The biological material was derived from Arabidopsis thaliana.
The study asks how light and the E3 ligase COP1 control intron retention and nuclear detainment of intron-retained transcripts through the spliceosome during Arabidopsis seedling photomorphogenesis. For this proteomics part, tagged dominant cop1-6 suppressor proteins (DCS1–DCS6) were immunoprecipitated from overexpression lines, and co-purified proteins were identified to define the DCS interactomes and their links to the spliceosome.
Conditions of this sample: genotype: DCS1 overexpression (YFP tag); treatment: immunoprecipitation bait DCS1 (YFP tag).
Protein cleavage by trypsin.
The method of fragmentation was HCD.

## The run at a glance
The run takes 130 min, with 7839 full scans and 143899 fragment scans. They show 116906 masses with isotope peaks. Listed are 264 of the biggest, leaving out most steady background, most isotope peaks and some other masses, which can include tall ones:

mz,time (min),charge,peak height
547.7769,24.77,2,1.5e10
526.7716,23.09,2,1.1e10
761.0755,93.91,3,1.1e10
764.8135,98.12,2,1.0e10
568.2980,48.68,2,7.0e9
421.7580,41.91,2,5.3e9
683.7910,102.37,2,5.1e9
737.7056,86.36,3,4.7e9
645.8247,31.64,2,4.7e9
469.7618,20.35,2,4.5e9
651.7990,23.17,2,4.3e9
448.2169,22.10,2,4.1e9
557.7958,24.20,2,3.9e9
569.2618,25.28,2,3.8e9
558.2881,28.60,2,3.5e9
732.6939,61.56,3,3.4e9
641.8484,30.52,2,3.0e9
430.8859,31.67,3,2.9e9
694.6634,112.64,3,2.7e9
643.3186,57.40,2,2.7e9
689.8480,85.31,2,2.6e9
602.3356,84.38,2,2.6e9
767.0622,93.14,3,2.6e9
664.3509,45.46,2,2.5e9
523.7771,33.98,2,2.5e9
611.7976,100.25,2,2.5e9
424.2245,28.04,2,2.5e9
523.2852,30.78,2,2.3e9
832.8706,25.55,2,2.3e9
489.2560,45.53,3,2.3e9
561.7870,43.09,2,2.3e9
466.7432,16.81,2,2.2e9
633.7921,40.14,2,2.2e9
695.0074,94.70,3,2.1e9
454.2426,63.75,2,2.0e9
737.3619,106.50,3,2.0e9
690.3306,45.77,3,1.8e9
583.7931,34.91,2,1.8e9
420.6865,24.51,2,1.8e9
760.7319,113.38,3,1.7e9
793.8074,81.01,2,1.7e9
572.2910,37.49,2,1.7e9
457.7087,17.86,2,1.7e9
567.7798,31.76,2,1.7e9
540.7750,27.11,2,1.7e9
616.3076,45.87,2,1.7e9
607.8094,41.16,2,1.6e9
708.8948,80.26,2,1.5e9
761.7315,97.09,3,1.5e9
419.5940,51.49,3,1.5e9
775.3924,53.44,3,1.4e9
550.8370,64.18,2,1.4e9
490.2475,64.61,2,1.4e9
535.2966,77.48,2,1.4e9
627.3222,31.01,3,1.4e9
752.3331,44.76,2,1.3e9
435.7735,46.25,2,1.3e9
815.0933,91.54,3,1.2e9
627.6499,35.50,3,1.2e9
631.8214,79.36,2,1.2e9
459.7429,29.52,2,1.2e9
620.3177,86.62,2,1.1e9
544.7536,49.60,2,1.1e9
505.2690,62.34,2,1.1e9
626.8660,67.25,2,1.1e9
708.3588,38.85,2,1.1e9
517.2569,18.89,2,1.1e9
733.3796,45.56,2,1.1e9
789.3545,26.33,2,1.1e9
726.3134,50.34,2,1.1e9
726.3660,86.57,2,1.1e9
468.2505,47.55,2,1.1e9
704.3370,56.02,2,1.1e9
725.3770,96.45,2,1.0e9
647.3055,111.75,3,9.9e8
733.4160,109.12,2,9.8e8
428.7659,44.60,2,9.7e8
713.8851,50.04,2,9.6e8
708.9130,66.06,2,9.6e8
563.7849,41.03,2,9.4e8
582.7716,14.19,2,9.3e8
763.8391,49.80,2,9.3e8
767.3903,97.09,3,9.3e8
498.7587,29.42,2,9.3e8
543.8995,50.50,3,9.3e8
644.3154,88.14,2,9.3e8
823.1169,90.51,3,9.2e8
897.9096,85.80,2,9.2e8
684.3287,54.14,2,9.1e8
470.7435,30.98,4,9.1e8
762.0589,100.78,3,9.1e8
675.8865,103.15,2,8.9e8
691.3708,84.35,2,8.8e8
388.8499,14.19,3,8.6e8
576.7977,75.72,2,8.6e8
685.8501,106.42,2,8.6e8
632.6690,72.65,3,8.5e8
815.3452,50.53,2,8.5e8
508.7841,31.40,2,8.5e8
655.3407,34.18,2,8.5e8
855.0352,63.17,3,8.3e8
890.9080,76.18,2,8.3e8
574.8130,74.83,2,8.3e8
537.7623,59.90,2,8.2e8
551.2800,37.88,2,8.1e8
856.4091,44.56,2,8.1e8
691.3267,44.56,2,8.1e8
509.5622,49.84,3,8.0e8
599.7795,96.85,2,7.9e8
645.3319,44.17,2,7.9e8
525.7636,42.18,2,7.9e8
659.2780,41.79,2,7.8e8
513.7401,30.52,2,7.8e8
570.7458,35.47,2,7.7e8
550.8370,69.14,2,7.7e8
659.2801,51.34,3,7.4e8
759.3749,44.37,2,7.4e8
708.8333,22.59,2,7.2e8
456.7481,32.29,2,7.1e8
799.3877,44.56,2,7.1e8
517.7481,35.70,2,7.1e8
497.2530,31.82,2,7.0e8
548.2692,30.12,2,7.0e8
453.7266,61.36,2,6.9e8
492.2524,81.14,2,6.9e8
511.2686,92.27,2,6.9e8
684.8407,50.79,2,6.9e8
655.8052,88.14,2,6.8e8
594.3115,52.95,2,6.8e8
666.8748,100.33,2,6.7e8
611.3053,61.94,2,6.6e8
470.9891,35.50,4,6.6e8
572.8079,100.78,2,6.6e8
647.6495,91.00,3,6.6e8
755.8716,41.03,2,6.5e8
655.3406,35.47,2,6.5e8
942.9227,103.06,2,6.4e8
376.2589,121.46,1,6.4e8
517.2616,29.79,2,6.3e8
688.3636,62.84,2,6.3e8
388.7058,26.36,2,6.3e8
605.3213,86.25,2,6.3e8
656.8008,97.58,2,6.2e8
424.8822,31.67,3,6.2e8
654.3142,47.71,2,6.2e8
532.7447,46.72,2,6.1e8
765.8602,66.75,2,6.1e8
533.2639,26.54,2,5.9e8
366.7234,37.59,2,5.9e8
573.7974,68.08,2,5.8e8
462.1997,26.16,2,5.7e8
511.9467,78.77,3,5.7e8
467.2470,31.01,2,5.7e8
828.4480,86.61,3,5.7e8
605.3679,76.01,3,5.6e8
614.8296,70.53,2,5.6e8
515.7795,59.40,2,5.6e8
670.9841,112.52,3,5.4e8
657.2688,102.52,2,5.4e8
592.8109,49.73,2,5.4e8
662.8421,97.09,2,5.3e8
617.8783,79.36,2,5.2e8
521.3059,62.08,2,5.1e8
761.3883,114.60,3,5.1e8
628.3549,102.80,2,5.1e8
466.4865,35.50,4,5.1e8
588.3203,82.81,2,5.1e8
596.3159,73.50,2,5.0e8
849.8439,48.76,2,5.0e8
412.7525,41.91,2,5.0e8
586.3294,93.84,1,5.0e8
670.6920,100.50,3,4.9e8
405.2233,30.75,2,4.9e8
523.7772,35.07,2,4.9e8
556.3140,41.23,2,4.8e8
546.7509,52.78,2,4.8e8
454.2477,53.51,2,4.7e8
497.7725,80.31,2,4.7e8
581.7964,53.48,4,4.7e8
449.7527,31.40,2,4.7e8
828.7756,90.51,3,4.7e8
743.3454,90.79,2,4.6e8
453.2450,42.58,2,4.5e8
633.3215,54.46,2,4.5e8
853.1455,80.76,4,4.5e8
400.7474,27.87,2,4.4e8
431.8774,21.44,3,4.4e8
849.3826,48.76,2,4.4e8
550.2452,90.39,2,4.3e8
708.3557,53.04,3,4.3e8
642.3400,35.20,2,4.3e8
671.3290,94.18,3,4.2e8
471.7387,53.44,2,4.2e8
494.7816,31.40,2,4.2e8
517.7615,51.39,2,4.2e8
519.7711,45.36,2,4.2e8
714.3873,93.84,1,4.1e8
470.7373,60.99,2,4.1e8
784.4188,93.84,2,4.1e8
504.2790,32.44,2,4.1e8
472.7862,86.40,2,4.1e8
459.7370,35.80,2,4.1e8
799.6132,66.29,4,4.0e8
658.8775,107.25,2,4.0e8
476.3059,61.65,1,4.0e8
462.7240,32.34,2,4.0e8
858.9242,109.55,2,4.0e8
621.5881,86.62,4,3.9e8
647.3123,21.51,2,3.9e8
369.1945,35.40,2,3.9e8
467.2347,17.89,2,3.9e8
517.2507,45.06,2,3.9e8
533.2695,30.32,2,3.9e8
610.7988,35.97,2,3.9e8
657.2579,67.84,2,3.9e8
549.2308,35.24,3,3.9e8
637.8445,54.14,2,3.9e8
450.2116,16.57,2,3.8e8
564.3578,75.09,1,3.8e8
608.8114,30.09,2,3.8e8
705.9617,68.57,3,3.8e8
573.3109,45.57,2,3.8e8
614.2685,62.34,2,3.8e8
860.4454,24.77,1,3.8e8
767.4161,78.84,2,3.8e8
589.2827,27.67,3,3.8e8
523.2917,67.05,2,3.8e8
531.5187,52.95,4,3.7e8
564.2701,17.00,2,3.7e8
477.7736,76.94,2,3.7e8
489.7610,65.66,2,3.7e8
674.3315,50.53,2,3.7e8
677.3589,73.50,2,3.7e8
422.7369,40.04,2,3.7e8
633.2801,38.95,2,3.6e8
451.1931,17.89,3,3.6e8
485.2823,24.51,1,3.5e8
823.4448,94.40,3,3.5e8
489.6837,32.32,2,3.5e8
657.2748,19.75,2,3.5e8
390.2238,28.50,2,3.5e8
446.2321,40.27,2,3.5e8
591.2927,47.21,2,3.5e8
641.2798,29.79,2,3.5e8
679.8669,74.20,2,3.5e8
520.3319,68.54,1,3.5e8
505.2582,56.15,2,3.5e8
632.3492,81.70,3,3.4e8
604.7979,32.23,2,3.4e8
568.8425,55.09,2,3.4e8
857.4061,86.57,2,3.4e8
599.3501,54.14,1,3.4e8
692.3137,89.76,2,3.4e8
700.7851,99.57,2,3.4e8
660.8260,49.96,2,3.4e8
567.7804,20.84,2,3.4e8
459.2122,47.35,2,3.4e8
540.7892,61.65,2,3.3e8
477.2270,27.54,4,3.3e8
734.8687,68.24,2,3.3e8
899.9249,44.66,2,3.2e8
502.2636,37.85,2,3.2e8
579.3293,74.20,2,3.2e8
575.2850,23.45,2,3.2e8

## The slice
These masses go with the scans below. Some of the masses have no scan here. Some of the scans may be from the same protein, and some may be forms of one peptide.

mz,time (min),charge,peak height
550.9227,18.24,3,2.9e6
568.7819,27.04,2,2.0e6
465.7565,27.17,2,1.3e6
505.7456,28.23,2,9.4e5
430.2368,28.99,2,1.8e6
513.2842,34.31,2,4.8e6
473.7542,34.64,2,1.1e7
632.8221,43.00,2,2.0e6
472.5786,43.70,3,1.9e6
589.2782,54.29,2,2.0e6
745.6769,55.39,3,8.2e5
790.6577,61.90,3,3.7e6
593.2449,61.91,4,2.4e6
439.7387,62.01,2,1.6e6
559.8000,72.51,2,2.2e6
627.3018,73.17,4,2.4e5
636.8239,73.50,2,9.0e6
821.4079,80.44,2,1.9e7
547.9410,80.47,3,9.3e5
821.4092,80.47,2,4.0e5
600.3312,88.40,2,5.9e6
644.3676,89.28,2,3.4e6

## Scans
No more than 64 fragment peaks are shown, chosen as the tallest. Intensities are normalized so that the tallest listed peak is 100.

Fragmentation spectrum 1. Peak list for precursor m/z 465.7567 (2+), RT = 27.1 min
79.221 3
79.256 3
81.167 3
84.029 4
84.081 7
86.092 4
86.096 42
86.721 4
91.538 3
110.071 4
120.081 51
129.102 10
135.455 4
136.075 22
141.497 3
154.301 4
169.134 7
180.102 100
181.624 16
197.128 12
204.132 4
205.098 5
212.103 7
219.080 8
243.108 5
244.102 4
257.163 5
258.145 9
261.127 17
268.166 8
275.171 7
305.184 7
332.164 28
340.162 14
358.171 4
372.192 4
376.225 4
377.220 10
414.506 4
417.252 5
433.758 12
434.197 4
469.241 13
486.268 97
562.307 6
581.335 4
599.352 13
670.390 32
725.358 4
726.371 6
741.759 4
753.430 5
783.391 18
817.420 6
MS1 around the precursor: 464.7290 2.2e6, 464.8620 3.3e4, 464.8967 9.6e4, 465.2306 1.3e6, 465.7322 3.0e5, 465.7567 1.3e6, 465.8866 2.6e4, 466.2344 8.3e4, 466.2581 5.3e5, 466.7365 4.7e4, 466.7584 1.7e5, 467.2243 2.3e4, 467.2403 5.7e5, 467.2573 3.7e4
Best match: LM(ox)ALPNQK (almost certain, 99%)
Source protein: Protein EXPORTIN 1A (XPO1, Q9SMV6) (or a close relative)
Annotated peaks: 275.17 [y2] | 486.27 [y4] | 599.35 [y5] | 670.39 [y6] | 817.42 [y7] | 261.13 [b2] | 332.16 [b3] | 129.10 [y1-H2O] | 257.16 [y2-H2O] | 258.15 [y2-NH3] | 372.19 [y3-NH3] | 469.24 [y4-NH3] | 753.43 [y7-CH4SO] | 197.13 [b2-CH4SO] | 268.17 [b3-CH4SO] | 433.76 [precursor-CH4SO++] | 340.16 [internal PNQ] | 84.08 [immonium K-NH3] | 86.10 [immonium L/I]

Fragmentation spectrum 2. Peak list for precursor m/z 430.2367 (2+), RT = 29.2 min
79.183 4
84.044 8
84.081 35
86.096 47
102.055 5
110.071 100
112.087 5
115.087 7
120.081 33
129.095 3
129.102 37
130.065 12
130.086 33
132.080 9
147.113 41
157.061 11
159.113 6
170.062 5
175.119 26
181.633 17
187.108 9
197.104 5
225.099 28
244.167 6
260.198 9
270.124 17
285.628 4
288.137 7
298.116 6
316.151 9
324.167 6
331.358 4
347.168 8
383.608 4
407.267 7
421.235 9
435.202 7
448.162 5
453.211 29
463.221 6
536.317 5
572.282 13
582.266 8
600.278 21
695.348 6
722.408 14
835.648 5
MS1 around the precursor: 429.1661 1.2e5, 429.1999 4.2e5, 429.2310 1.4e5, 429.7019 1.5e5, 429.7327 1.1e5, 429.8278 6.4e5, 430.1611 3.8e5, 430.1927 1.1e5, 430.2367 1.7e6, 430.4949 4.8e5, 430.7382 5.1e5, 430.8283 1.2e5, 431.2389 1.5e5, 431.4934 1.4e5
Best match: HSVEFLK (almost certain, 99%)
Source protein: Protein EXPORTIN 1A (XPO1, Q9SMV6)
Annotated peaks: 147.11 [y1] | 260.20 [y2] | 407.27 [y3] | 722.41 [y6] | 225.10 [b2] | 324.17 [b3] | 453.21 [b4] | 600.28 [b5] | 129.10 [y1-H2O] | 130.09 [y1-NH3] | 435.20 [b4-H2O] | 582.27 [b5-H2O] | 695.35 [b6-H2O] | 197.10 [a2] | 572.28 [a5] | 421.24 [precursor-H2O++] | 159.11 [internal SV-CO] | 187.11 [internal SV] | 316.15 [internal SVE] | 463.22 [internal SVEF] | 84.04 [immonium E-H2O] | 84.08 [immonium K-NH3] | 86.10 [immonium L/I] | 102.06 [immonium E] | 110.07 [immonium H] | 120.08 [immonium F]

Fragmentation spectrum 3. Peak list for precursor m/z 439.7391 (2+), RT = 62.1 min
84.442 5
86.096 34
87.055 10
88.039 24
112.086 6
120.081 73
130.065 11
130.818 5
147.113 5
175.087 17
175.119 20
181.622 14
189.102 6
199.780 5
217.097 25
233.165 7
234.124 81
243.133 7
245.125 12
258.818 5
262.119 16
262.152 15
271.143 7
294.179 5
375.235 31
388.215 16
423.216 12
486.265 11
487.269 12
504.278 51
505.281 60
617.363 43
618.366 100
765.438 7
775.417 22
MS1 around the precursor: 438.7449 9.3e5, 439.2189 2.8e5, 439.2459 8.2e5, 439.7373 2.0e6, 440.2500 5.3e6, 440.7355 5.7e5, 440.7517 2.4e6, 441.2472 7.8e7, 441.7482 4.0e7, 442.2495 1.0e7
Best match: NFLELSR (almost certain, 98%)
Source protein: Peptidyl-prolyl cis-trans isomerase CYP18-2 (CYP18-2, Q9SIH1)
Annotated peaks: 175.12 [y1] | 262.15 [y2] | 375.24 [y3] | 504.28 [y4] | 617.36 [y5] | 262.12 [b2] | 245.13 [y2-NH3] | 486.27 [y4-H2O] | 87.06 [a1] | 234.12 [a2] | 243.13 [internal LE] | 86.10 [immonium L/I] | 112.09 [immonium R-NH3] | 120.08 [immonium F]

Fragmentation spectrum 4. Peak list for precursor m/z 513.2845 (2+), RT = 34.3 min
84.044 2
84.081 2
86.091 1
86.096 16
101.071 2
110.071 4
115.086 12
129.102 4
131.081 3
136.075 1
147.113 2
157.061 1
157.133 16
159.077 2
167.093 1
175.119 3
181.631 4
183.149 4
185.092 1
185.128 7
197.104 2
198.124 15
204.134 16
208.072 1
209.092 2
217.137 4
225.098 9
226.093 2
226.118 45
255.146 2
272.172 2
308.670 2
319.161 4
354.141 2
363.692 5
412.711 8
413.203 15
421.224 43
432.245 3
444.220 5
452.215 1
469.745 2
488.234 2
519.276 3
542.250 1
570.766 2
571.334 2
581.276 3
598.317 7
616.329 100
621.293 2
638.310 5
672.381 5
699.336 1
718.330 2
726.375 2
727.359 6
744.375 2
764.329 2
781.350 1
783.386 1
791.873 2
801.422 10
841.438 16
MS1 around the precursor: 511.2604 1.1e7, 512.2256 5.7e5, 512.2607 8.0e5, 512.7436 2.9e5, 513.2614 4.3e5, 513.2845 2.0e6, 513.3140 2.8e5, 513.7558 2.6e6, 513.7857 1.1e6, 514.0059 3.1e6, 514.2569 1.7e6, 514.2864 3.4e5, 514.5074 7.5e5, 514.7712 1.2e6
Best match: LAPQPSLDGK (almost certain, 99%)
Source protein: Peptidyl-prolyl cis-trans isomerase CYP18-2 (CYP18-2, Q9SIH1)
Annotated peaks: 147.11 [y1] | 204.13 [y2] | 319.16 [y3] | 432.25 [y4] | 519.28 [y5] | 616.33 [y6] | 308.67 [y6++] | 841.44 [y8] | 421.22 [y8++] | 185.13 [b2] | 129.10 [y1-H2O] | 598.32 [y6-H2O] | 726.38 [y7-H2O] | 727.36 [y7-NH3] | 363.69 [y7-H2O++] | 412.71 [y8-NH3++] | 157.13 [a2] | 185.09 [internal PS] | 198.12 [internal PQ-CO] | 226.12 [internal PQ] | 413.20 [internal PSLD] | 638.31 [internal PQPSLD] | 84.04 [immonium Q-NH3] | 84.08 [immonium K-NH3] | 86.10 [immonium L/I] | 101.07 [immonium Q]

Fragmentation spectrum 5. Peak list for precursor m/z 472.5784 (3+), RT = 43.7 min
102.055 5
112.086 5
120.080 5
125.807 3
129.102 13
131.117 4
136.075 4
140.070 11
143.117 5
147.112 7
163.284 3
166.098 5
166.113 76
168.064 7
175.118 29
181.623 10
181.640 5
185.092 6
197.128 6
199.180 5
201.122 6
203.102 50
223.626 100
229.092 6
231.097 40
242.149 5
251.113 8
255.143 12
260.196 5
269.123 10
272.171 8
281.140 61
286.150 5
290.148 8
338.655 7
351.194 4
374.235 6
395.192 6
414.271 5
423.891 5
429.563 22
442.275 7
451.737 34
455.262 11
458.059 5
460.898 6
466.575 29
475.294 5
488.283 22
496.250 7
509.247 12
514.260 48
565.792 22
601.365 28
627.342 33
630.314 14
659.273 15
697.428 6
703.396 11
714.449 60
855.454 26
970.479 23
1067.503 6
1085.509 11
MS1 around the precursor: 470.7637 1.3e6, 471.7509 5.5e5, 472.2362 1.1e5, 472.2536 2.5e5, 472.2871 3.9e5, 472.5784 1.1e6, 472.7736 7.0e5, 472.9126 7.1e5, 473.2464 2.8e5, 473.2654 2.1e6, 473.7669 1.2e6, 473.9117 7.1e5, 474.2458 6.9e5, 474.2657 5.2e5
Best match: ERLDLLDDDRR (almost certain, 99%)
Source protein: Abscisic acid receptor PYL1 (PYL1, Q8VZS8)
Annotated peaks: 175.12 [y1] | 166.11 [y2++] | 223.63 [y3++] | 281.14 [y4++] | 338.66 [y5++] | 395.19 [y6++] | 451.74 [y7++] | 509.25 [y8++] | 565.79 [y9++] | 429.56 [y10+++] | 286.15 [b2] | 514.26 [b4] | 627.34 [b5] | 855.45 [b7] | 970.48 [b8] | 1085.51 [b9] | 659.27 [y5-NH3] | 269.12 [b2-NH3] | 496.25 [b4-H2O] | 1067.50 [b9-H2O] | 102.06 [a1] | 466.58 [precursor-H2O+++] | 112.09 [immonium R-NH3]

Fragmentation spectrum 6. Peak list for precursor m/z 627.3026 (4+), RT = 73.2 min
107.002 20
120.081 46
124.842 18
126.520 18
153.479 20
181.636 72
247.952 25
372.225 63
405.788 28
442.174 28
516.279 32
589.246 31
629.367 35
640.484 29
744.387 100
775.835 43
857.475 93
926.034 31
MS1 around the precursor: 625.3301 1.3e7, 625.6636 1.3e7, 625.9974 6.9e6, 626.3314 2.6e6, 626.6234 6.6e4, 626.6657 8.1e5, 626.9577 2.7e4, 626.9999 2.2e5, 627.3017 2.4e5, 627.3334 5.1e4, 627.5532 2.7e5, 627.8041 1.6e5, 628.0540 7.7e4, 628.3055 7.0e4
Best match: KNSVSLDIVNFGEDDDEEKPQK (highly likely, 90%)
Source protein: 26S proteasome non-ATPase regulatory subunit 4 homolog (RPN10, P55034)
Annotated peaks: 372.23 [y3] | 775.84 [y13++] | 516.28 [b5] | 629.37 [b6] | 744.39 [b7] | 857.48 [b8] | 120.08 [immonium F]

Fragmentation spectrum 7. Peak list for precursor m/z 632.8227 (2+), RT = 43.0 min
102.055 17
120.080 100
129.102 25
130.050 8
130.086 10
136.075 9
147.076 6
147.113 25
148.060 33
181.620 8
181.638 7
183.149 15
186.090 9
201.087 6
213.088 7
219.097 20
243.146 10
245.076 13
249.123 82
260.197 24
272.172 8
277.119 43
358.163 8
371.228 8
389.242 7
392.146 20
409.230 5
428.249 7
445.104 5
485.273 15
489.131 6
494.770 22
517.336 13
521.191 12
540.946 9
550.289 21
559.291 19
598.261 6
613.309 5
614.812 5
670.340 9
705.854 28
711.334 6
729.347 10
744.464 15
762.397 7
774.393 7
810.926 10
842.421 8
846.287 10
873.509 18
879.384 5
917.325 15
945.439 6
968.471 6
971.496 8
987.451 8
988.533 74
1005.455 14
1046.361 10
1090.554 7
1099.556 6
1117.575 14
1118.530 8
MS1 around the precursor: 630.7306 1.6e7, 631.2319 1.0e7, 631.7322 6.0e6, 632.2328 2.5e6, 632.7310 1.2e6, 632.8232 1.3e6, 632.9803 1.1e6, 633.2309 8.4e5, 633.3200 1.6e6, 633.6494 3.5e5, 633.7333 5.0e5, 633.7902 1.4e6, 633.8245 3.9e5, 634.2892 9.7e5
Best match: FEDEINKELK (almost certain, 99%)
Source protein: Peptidyl-prolyl cis-trans isomerase CYP18-2 (CYP18-2, Q9SIH1)
Annotated peaks: 147.11 [y1] | 260.20 [y2] | 389.24 [y3] | 517.34 [y4] | 744.46 [y6] | 873.51 [y7] | 988.53 [y8] | 494.77 [y8++] | 1117.58 [y9] | 559.29 [y9++] | 277.12 [b2] | 392.15 [b3] | 521.19 [b4] | 1005.46 [b8] | 1118.53 [b9] | 129.10 [y1-H2O] | 130.09 [y1-NH3] | 371.23 [y3-H2O] | 428.25 [y7-H2O++] | 1099.56 [y9-H2O] | 550.29 [y9-H2O++] | 987.45 [b8-H2O] | 249.12 [a2] | 243.15 [internal NK] | 245.08 [internal ED] | 358.16 [internal DEI] | 485.27 [internal EINK] | 102.06 [immonium E] | 120.08 [immonium F]

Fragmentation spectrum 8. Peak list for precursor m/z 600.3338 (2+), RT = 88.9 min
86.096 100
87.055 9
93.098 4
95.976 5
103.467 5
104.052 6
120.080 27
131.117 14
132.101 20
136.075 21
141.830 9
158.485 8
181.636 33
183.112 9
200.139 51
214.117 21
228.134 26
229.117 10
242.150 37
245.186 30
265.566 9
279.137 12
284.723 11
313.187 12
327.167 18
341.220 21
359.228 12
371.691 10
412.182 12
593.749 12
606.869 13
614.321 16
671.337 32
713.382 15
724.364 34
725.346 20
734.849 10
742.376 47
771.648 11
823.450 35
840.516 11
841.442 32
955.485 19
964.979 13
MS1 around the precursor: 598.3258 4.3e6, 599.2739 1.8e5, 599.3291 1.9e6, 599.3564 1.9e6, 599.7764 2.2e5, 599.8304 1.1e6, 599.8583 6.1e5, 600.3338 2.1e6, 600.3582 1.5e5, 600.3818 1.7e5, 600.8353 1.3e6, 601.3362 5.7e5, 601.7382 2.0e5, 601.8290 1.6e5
Best match: LQAQTEAVNLL (almost certain, 99%)
Source protein: 26S proteasome non-ATPase regulatory subunit 4 homolog (RPN10, P55034)
Annotated peaks: 132.10 [y1] | 245.19 [y2] | 359.23 [y3] | 242.15 [b2] | 313.19 [b3] | 671.34 [b6] | 742.38 [b7] | 841.44 [b8] | 955.49 [b9] | 341.22 [y3-H2O] | 724.36 [b7-H2O] | 725.35 [b7-NH3] | 200.14 [internal NL-CO] | 214.12 [internal VN] | 228.13 [internal NL] | 86.10 [immonium L/I] | 87.06 [immonium N]

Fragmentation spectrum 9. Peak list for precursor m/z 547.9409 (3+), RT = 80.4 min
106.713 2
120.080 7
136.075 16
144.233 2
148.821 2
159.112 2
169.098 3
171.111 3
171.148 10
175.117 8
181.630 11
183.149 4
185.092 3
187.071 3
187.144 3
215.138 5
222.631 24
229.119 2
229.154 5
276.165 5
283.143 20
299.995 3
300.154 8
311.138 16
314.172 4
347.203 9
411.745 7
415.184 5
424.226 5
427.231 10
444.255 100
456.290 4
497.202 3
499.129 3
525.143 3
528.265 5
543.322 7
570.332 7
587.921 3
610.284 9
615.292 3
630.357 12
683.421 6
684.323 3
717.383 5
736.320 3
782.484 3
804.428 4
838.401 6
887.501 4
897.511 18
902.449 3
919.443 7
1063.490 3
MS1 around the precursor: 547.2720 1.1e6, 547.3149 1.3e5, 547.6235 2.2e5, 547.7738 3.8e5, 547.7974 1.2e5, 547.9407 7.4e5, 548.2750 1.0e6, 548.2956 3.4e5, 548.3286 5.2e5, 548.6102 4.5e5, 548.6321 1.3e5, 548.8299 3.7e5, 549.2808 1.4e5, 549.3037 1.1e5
Best match: YFIGEIDSSSVPATR (almost certain, 99%)
Source protein: Cytochrome b5 isoform E (CYTB5-E, Q42342)
Annotated peaks: 175.12 [y1] | 276.17 [y2] | 347.20 [y3] | 444.26 [y4] | 222.63 [y4++] | 543.32 [y5] | 630.36 [y6] | 717.38 [y7] | 919.44 [y9] | 311.14 [b2] | 424.23 [b3] | 610.28 [b5] | 838.40 [b7] | 427.23 [y4-NH3] | 283.14 [a2] | 169.10 [internal PA] | 171.11 [internal IG] | 187.07 [internal GE] | 229.12 [internal ID] | 300.15 [internal IGE] | 415.18 [internal GEID] | 120.08 [immonium F] | 136.08 [immonium Y]
Probable co-eluting peptide: VVDVLNPLAR/2 at m/z 548.33, with 314.17 [b3] | 456.29 [y4] | 570.33 [y5] | 683.42 [y6] | 782.48 [y7] | 897.51 [y8]

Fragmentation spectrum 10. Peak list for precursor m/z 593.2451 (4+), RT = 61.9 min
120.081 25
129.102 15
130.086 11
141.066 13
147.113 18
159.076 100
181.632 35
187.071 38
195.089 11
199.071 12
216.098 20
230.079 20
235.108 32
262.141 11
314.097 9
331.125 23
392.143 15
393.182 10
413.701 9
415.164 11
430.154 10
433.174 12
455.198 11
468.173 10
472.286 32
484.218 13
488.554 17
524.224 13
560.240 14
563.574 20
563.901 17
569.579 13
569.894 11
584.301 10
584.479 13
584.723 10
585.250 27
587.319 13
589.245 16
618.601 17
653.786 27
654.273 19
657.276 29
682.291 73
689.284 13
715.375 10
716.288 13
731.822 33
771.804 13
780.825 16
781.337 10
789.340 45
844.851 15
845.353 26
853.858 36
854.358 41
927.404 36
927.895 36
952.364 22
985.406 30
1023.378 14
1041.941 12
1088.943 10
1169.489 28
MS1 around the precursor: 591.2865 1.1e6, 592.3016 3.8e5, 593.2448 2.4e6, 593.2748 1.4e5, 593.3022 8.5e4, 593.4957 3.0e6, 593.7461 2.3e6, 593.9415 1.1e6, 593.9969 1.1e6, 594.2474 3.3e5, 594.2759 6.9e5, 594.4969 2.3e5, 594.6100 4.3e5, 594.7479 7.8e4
Best match: DATNDFEDVGHSDTARDMMDK (almost certain, 99%)
Source protein: Cytochrome b5 isoform E (CYTB5-E, Q42342)
Annotated peaks: 147.11 [y1] | 262.14 [y2] | 393.18 [y3] | 524.22 [y4] | 484.22 [y8++] | 1169.49 [y10] | 585.25 [y10++] | 653.79 [y11++] | 682.29 [y12++] | 455.20 [y12+++] | 731.82 [y13++] | 789.34 [y14++] | 853.86 [y15++] | 569.58 [y15+++] | 927.40 [y16++] | 618.60 [y16+++] | 1041.94 [y18++] | 187.07 [b2] | 129.10 [y1-H2O] | 130.09 [y1-NH3] | 780.83 [y14-NH3++] | 844.85 [y15-H2O++] | 845.35 [y15-NH3++] | 159.08 [a2] | 195.09 [internal GH] | 216.10 [internal TN] | 230.08 [internal ND] | 331.13 [internal TND] | 120.08 [immonium F] | 854.36 [y15++ isotope]

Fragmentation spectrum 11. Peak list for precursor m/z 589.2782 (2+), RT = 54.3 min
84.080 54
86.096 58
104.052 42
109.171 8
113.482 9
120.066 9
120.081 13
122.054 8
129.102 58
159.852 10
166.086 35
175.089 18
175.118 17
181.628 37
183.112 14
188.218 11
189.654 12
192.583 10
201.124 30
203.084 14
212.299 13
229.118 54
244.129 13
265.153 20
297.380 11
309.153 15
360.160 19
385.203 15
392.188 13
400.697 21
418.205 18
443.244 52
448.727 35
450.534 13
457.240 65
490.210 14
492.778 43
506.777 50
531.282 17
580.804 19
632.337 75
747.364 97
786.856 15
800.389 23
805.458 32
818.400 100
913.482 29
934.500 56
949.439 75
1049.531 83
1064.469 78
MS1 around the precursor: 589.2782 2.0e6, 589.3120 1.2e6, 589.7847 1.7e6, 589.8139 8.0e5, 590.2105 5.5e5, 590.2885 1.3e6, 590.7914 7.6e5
Best match: IDMADTLNER (almost certain, 99%)
Source protein: Protein PLASTID REDOX INSENSITIVE 2, chloroplastic (PRIN2, Q9XIK0)
Annotated peaks: 175.12 [y1] | 418.21 [y3] | 632.34 [y5] | 747.36 [y6] | 818.40 [y7] | 949.44 [y8] | 1064.47 [y9] | 229.12 [b2] | 360.16 [b3] | 800.39 [y7-H2O] | 400.70 [y7-H2O++] | 201.12 [a2] | 175.09 [internal MA-CO] | 203.08 [internal MA] | 86.10 [immonium L/I] | 104.05 [immonium M]

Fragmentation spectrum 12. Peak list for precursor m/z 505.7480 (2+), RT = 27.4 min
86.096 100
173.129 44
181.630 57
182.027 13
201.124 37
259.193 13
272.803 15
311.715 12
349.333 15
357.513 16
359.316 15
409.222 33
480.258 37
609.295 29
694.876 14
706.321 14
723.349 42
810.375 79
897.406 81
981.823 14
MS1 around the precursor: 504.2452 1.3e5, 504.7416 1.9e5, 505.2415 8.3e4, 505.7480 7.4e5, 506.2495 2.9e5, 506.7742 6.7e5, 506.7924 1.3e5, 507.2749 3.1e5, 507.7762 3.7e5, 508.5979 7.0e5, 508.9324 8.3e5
Best match: LSSNEASFR (almost certain, 99%)
Source protein: Protein EXPORTIN 1A (XPO1, Q9SMV6)
Annotated peaks: 409.22 [y3] | 480.26 [y4] | 609.30 [y5] | 723.35 [y6] | 810.38 [y7] | 897.41 [y8] | 201.12 [b2] | 706.32 [y6-NH3] | 173.13 [a2] | 86.10 [immonium L/I]

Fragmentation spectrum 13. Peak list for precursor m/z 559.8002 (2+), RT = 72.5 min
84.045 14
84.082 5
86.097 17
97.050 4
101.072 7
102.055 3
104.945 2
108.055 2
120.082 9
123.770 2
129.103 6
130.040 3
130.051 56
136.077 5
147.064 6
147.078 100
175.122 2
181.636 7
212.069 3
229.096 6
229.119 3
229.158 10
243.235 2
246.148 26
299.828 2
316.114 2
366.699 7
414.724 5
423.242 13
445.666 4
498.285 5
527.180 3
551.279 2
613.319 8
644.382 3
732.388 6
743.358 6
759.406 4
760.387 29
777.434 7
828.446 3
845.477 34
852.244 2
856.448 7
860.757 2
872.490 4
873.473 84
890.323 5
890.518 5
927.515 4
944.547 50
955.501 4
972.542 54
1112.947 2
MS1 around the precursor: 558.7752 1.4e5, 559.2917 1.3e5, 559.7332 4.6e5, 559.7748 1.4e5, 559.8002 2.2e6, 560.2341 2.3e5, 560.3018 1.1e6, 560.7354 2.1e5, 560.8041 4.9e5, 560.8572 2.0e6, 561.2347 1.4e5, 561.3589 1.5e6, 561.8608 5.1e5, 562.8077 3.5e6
Best match: NNIRDFLVQ (almost certain, 99%)
Source protein: Protein EXPORTIN 1A (XPO1, Q9SMV6)
Annotated peaks: 147.08 [y1] | 246.15 [y2] | 777.43 [y6] | 890.52 [y7] | 229.10 [b2] | 498.29 [b4] | 613.32 [b5] | 760.39 [b6] | 873.47 [b7] | 972.54 [b8] | 130.05 [y1-NH3] | 229.12 [y2-NH3] | 212.07 [b2-NH3] | 743.36 [b6-NH3] | 856.45 [b7-NH3] | 955.50 [b8-NH3] | 732.39 [a6] | 845.48 [a7] | 944.55 [a8] | 84.05 [immonium Q-NH3] | 86.10 [immonium L/I] | 101.07 [immonium Q] | 120.08 [immonium F]

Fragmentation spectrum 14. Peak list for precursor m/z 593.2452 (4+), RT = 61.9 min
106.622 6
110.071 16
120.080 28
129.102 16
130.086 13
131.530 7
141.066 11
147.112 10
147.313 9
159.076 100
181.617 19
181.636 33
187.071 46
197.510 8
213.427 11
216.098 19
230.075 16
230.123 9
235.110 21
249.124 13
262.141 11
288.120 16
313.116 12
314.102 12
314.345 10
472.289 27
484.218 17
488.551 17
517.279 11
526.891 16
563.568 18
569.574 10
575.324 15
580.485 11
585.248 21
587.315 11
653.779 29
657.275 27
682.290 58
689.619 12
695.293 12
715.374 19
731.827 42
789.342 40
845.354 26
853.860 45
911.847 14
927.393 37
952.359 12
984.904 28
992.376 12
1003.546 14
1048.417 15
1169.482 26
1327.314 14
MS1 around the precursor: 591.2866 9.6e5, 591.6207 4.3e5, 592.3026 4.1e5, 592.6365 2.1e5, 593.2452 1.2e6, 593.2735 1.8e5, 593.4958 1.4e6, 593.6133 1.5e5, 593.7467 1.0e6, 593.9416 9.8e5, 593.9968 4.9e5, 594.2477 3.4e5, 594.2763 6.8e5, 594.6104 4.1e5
The same precursor as scan 10 and at about the same time. Recurring here: that scan's y10++, y11++, y12++, y13++, y14++, y15++, y15+++ and y16++.
Best match: DATNDFEDVGHSDTARDMMDK (almost certain, 99%)
Source protein: Cytochrome b5 isoform E (CYTB5-E, Q42342)
Annotated peaks: 147.11 [y1] | 262.14 [y2] | 484.22 [y8++] | 1169.48 [y10] | 585.25 [y10++] | 653.78 [y11++] | 682.29 [y12++] | 731.83 [y13++] | 789.34 [y14++] | 853.86 [y15++] | 569.57 [y15+++] | 927.39 [y16++] | 984.90 [y17++] | 187.07 [b2] | 288.12 [b3] | 129.10 [y1-H2O] | 130.09 [y1-NH3] | 845.35 [y15-NH3++] | 159.08 [a2] | 216.10 [internal TN] | 230.08 [internal ND] | 110.07 [immonium H] | 120.08 [immonium F]

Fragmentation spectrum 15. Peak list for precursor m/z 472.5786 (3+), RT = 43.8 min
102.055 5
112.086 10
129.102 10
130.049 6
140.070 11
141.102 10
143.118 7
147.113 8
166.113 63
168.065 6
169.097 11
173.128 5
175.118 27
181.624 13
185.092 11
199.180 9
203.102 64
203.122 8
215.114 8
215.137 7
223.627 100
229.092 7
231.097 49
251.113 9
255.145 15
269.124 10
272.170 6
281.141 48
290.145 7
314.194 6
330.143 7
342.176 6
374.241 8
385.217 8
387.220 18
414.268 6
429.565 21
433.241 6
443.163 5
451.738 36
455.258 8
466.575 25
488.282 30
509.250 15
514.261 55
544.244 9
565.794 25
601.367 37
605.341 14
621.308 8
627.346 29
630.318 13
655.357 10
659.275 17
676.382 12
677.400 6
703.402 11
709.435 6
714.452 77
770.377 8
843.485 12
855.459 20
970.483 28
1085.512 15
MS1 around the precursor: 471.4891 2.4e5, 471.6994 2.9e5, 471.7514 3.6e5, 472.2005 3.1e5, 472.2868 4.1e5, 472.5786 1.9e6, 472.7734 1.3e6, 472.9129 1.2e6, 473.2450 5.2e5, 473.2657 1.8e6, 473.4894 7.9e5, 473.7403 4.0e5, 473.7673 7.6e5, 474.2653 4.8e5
The same precursor as scan 5 and at about the same time. Shared peaks include that scan's y1, y2++, y3++, y4++, y7++, y8++, y9++ and y10+++.
Best match: ERLDLLDDDRR (almost certain, 99%)
Source protein: Abscisic acid receptor PYL1 (PYL1, Q8VZS8)
Annotated peaks: 175.12 [y1] | 166.11 [y2++] | 223.63 [y3++] | 281.14 [y4++] | 451.74 [y7++] | 509.25 [y8++] | 565.79 [y9++] | 429.57 [y10+++] | 514.26 [b4] | 627.35 [b5] | 855.46 [b7] | 970.48 [b8] | 1085.51 [b9] | 621.31 [b10++] | 314.19 [y2-NH3] | 215.11 [y3-NH3++] | 544.24 [y4-NH3] | 659.28 [y5-NH3] | 330.14 [y5-NH3++] | 269.12 [b2-NH3] | 102.06 [a1] | 466.58 [precursor-H2O+++] | 385.22 [internal RLD] | 112.09 [immonium R-NH3]

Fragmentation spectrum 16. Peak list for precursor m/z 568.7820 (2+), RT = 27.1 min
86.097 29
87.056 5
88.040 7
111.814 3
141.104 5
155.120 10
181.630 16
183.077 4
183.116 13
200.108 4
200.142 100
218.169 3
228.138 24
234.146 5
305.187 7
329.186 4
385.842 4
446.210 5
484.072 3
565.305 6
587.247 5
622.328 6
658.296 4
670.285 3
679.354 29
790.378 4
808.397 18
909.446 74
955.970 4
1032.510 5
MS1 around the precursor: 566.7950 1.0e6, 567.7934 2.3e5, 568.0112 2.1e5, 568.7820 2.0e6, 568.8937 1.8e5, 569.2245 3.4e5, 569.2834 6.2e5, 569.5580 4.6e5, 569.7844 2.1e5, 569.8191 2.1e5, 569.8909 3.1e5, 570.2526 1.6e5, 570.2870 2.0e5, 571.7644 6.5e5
Best match: NITEGGPYASK (almost certain, 99%)
Source protein: Protein EXPORTIN 1A (XPO1, Q9SMV6)
Annotated peaks: 234.15 [y2] | 305.19 [y3] | 565.31 [y5] | 622.33 [y6] | 679.35 [y7] | 808.40 [y8] | 909.45 [y9] | 228.14 [b2] | 329.19 [b3] | 790.38 [y8-H2O] | 87.06 [a1] | 200.14 [a2] | 86.10 [immonium L/I]

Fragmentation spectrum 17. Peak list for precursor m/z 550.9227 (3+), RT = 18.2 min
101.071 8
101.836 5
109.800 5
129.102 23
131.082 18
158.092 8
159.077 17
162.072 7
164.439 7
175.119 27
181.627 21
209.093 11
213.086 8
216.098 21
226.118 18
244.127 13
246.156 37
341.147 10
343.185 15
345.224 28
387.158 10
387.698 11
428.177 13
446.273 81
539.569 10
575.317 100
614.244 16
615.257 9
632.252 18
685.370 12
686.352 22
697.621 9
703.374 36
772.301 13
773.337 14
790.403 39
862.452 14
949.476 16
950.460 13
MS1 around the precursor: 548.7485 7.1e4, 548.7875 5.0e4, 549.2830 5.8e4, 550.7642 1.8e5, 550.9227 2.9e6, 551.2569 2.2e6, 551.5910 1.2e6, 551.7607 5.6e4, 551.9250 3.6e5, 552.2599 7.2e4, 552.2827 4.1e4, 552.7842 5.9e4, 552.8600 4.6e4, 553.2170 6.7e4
Best match: DKDGDTASASQETVAR (almost certain, 99%)
Source protein: 26S proteasome non-ATPase regulatory subunit 4 homolog (RPN10, P55034)
Annotated peaks: 175.12 [y1] | 246.16 [y2] | 345.22 [y3] | 446.27 [y4] | 575.32 [y5] | 703.37 [y6] | 790.40 [y7] | 244.13 [b2] | 632.25 [b6] | 158.09 [y1-NH3] | 685.37 [y6-H2O] | 686.35 [y6-NH3] | 343.19 [y6-H2O++] | 226.12 [b2-H2O] | 341.15 [b3-H2O] | 614.24 [b6-H2O] | 772.30 [b8-H2O] | 131.08 [internal AS-CO] | 159.08 [internal AS] | 216.10 [internal SQ] | 101.07 [immonium Q]

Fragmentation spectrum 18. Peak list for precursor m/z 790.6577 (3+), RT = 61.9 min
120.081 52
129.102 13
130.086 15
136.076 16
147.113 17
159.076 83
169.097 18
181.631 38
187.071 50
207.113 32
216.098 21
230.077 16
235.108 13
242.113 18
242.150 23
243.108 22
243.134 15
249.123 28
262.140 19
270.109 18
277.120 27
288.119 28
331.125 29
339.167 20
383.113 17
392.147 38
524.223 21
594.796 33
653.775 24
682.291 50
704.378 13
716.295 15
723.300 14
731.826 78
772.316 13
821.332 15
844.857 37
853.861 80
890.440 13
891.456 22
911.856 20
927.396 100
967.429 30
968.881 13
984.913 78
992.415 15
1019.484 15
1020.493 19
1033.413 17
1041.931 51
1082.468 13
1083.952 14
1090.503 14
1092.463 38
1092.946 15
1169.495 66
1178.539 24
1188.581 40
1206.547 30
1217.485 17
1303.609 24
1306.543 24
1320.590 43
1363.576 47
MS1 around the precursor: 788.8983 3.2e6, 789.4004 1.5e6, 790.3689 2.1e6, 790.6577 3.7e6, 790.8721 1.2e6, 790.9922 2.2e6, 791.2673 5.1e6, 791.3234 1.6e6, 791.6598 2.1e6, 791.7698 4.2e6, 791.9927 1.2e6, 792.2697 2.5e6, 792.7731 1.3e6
The same neutral mass as scan 10, at another charge and at about the same time. The peaks in common include that scan's y4, y10, y11++, y12++, y13++, y15++, y16++ and y18++.
Best match: DATNDFEDVGHSDTARDMMDK (almost certain, 99%)
Source protein: Cytochrome b5 isoform E (CYTB5-E, Q42342)
Annotated peaks: 147.11 [y1] | 262.14 [y2] | 524.22 [y4] | 967.43 [y8] | 1082.47 [y9] | 1169.50 [y10] | 1306.54 [y11] | 653.78 [y11++] | 1363.58 [y12] | 682.29 [y12++] | 731.83 [y13++] | 853.86 [y15++] | 927.40 [y16++] | 984.91 [y17++] | 1041.93 [y18++] | 1092.46 [y19++] | 187.07 [b2] | 288.12 [b3] | 129.10 [y1-H2O] | 130.09 [y1-NH3] | 844.86 [y15-H2O++] | 1033.41 [y18-NH3++] | 270.11 [b3-H2O] | 159.08 [a2] | 216.10 [internal TN] | 230.08 [internal ND] | 249.12 [internal FE-CO] | 277.12 [internal FE] | 331.13 [internal TND] | 392.15 [internal DFE] | 120.08 [immonium F]

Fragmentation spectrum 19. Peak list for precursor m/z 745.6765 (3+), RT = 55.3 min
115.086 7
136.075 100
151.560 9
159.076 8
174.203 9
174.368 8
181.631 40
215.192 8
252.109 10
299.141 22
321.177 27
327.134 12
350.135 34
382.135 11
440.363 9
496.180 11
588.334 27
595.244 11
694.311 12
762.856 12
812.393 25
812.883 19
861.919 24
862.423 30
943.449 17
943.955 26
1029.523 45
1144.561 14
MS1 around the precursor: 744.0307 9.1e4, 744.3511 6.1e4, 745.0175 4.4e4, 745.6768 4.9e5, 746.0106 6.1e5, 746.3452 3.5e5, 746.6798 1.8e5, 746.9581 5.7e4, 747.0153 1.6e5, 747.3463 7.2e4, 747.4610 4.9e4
Best match: ADYYVVDEHNPENTPAVSSK (highly likely, 90%)
Source protein: Transmembrane emp24 domain-containing protein p24delta5 (At1g21900, Q8RWM6)
Annotated peaks: 321.18 [y3] | 588.33 [y6] | 1029.52 [y10] | 762.86 [y14++] | 861.92 [y16++] | 943.45 [y17++] | 350.14 [b3] | 595.24 [b10-NH3++] | 159.08 [a2] | 252.11 [internal HN] | 299.14 [internal YY-CO] | 327.13 [internal YY] | 382.14 [internal DEH] | 496.18 [internal DEHN] | 136.08 [immonium Y] | 862.42 [y16++ isotope] | 943.96 [y17++ isotope]

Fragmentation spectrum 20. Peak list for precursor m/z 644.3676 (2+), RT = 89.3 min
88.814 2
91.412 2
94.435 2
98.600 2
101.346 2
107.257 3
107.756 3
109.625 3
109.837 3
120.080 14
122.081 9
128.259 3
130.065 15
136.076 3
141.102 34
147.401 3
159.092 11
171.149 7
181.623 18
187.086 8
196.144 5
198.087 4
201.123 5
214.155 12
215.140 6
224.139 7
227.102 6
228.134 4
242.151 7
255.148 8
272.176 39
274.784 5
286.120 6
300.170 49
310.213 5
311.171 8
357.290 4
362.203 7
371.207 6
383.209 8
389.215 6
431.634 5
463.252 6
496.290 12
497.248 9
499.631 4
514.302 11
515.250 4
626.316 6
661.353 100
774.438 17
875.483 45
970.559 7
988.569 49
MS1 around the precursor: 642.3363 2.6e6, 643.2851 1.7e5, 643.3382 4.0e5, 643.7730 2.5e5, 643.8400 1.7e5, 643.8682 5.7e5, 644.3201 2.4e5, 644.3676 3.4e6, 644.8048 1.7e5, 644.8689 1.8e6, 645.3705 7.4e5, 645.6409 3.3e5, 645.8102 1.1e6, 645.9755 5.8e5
Best match: IWLTIPTTGGTK (almost certain, 99%)
Source protein: Transmembrane emp24 domain-containing protein p24delta5 (At1g21900, Q8RWM6)
Annotated peaks: 362.20 [y4] | 463.25 [y5] | 661.35 [y7] | 774.44 [y8] | 875.48 [y9] | 988.57 [y10] | 300.17 [b2] | 514.30 [b4] | 970.56 [y10-H2O] | 496.29 [b4-H2O] | 272.18 [a2] | 215.14 [internal LT] | 515.25 [internal PTTGGT] | 159.09 [immonium W]

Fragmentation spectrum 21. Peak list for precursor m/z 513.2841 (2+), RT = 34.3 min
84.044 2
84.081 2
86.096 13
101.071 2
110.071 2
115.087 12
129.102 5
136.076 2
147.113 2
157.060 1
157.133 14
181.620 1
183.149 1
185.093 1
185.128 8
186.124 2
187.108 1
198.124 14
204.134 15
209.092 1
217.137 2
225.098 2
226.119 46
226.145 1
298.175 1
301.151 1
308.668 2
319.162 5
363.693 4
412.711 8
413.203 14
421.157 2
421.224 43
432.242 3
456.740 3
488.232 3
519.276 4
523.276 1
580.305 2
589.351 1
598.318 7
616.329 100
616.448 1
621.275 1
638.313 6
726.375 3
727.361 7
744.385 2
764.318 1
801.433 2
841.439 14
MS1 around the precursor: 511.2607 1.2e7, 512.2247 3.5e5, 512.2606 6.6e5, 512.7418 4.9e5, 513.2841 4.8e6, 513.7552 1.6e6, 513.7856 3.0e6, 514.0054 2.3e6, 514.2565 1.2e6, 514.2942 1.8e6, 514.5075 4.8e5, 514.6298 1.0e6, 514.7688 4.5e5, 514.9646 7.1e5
The same precursor as scan 4 and at about the same time. Recurring here: that scan's y2, y3, y4, y5, y6, y6++, y8 and y8++.
Best match: LAPQPSLDGK (almost certain, 99%)
Source protein: Peptidyl-prolyl cis-trans isomerase CYP18-2 (CYP18-2, Q9SIH1)
Annotated peaks: 147.11 [y1] | 204.13 [y2] | 319.16 [y3] | 432.24 [y4] | 519.28 [y5] | 616.33 [y6] | 308.67 [y6++] | 744.39 [y7] | 841.44 [y8] | 421.22 [y8++] | 456.74 [y9++] | 185.13 [b2] | 129.10 [y1-H2O] | 186.12 [y2-H2O] | 187.11 [y2-NH3] | 301.15 [y3-H2O] | 598.32 [y6-H2O] | 726.38 [y7-H2O] | 727.36 [y7-NH3] | 363.69 [y7-H2O++] | 412.71 [y8-NH3++] | 157.13 [a2] | 185.09 [internal PS] | 198.12 [internal PQ-CO] | 226.12 [internal PQ] | 298.18 [internal PSL] | 413.20 [internal PSLD] | 638.31 [internal PQPSLD] | 84.04 [immonium Q-NH3] | 84.08 [immonium K-NH3] | 86.10 [immonium L/I] | 101.07 [immonium Q]

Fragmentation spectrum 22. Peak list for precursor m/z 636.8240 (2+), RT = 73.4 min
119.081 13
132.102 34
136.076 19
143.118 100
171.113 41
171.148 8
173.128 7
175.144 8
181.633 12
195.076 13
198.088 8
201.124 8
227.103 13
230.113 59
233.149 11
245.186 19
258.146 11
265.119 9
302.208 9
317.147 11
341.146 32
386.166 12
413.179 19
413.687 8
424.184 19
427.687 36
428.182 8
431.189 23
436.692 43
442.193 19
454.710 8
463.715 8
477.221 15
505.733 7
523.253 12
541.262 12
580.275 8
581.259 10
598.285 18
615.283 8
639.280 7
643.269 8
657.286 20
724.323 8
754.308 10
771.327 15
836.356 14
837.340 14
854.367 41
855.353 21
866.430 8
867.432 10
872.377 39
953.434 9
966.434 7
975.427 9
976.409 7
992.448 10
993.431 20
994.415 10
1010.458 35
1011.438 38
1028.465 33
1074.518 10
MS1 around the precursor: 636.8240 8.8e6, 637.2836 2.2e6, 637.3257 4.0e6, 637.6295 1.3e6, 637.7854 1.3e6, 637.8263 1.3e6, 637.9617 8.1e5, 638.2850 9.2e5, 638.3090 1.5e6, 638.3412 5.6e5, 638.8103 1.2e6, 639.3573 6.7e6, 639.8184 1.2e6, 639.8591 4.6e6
Best match: TQSNPENTVGIL (almost certain, 99%)
Source protein: 26S proteasome non-ATPase regulatory subunit 4 homolog (RPN10, P55034)
Annotated peaks: 132.10 [y1] | 245.19 [y2] | 302.21 [y3] | 230.11 [b2] | 317.15 [b3] | 431.19 [b4] | 657.29 [b6] | 771.33 [b7] | 872.38 [b8] | 1028.47 [b10] | 413.18 [b4-H2O] | 639.28 [b6-H2O] | 754.31 [b7-NH3] | 854.37 [b8-H2O] | 855.35 [b8-NH3] | 953.43 [b9-H2O] | 1010.46 [b10-H2O] | 1011.44 [b10-NH3] | 258.15 [internal TVG] | 341.15 [internal NPE] | 428.18 [internal SNPE] | 442.19 [internal PENT] | 541.26 [internal PENTV] | 598.29 [internal PENTVG]

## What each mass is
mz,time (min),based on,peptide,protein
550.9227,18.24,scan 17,DKDGDTASASQETVAR,RPN10
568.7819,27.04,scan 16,NITEGGPYASK,XPO1
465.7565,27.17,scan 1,LM(ox)ALPNQK,XPO1 (or a close relative)
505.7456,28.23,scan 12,LSSNEASFR,XPO1
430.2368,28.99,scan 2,HSVEFLK,XPO1
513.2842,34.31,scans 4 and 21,LAPQPSLDGK,CYP18-2
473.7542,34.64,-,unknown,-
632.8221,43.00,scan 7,FEDEINKELK,CYP18-2
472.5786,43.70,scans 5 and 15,ERLDLLDDDRR,PYL1
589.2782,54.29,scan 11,IDMADTLNER,PRIN2
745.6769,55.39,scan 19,ADYYVVDEHNPENTPAVSSK,At1g21900
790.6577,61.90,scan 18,DATNDFEDVGHSDTARDMMDK,CYTB5-E
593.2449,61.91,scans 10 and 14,DATNDFEDVGHSDTARDMMDK,CYTB5-E
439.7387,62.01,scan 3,NFLELSR,CYP18-2
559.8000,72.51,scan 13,NNIRDFLVQ,XPO1
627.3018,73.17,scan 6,KNSVSLDIVNFGEDDDEEKPQK,RPN10
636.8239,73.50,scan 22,TQSNPENTVGIL,RPN10
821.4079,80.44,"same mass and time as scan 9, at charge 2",YFIGEIDSSSVPATR,CYTB5-E
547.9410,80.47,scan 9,YFIGEIDSSSVPATR,CYTB5-E
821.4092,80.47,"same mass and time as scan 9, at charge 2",YFIGEIDSSSVPATR,CYTB5-E
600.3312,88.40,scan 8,LQAQTEAVNLL,RPN10
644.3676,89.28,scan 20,IWLTIPTTGGTK,At1g21900

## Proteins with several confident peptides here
- Scans 1, 2, 12, 13 and 16: 5 peptides of Protein EXPORTIN 1A (XPO1, Q9SMV6). These scans cover residues 104-112, 660-667, 677-683, 734-744 and 1020-1028 of its 1075 residues. 1 of the peptides could also come from a close relative.
- Scans 3, 4, 7 and 21: 3 peptides of Peptidyl-prolyl cis-trans isomerase CYP18-2 (CYP18-2, Q9SIH1). These scans cover residues 36-42, 80-89 and 114-123 of its 164 residues.
- Scans 6, 8, 17 and 22: 4 peptides of 26S proteasome non-ATPase regulatory subunit 4 homolog (RPN10, P55034). These scans cover residues 26-36, 41-52, 134-155 and 256-271 of its 386 residues.
- Scans 9, 10, 14 and 18: 2 peptides of Cytochrome b5 isoform E (CYTB5-E, Q42342). These scans cover residues 54-89 of its 134 residues.
- Scans 19 and 20: 2 peptides of Transmembrane emp24 domain-containing protein p24delta5 (At1g21900, Q8RWM6). These scans cover residues 28-39 and 53-72 of its 216 residues.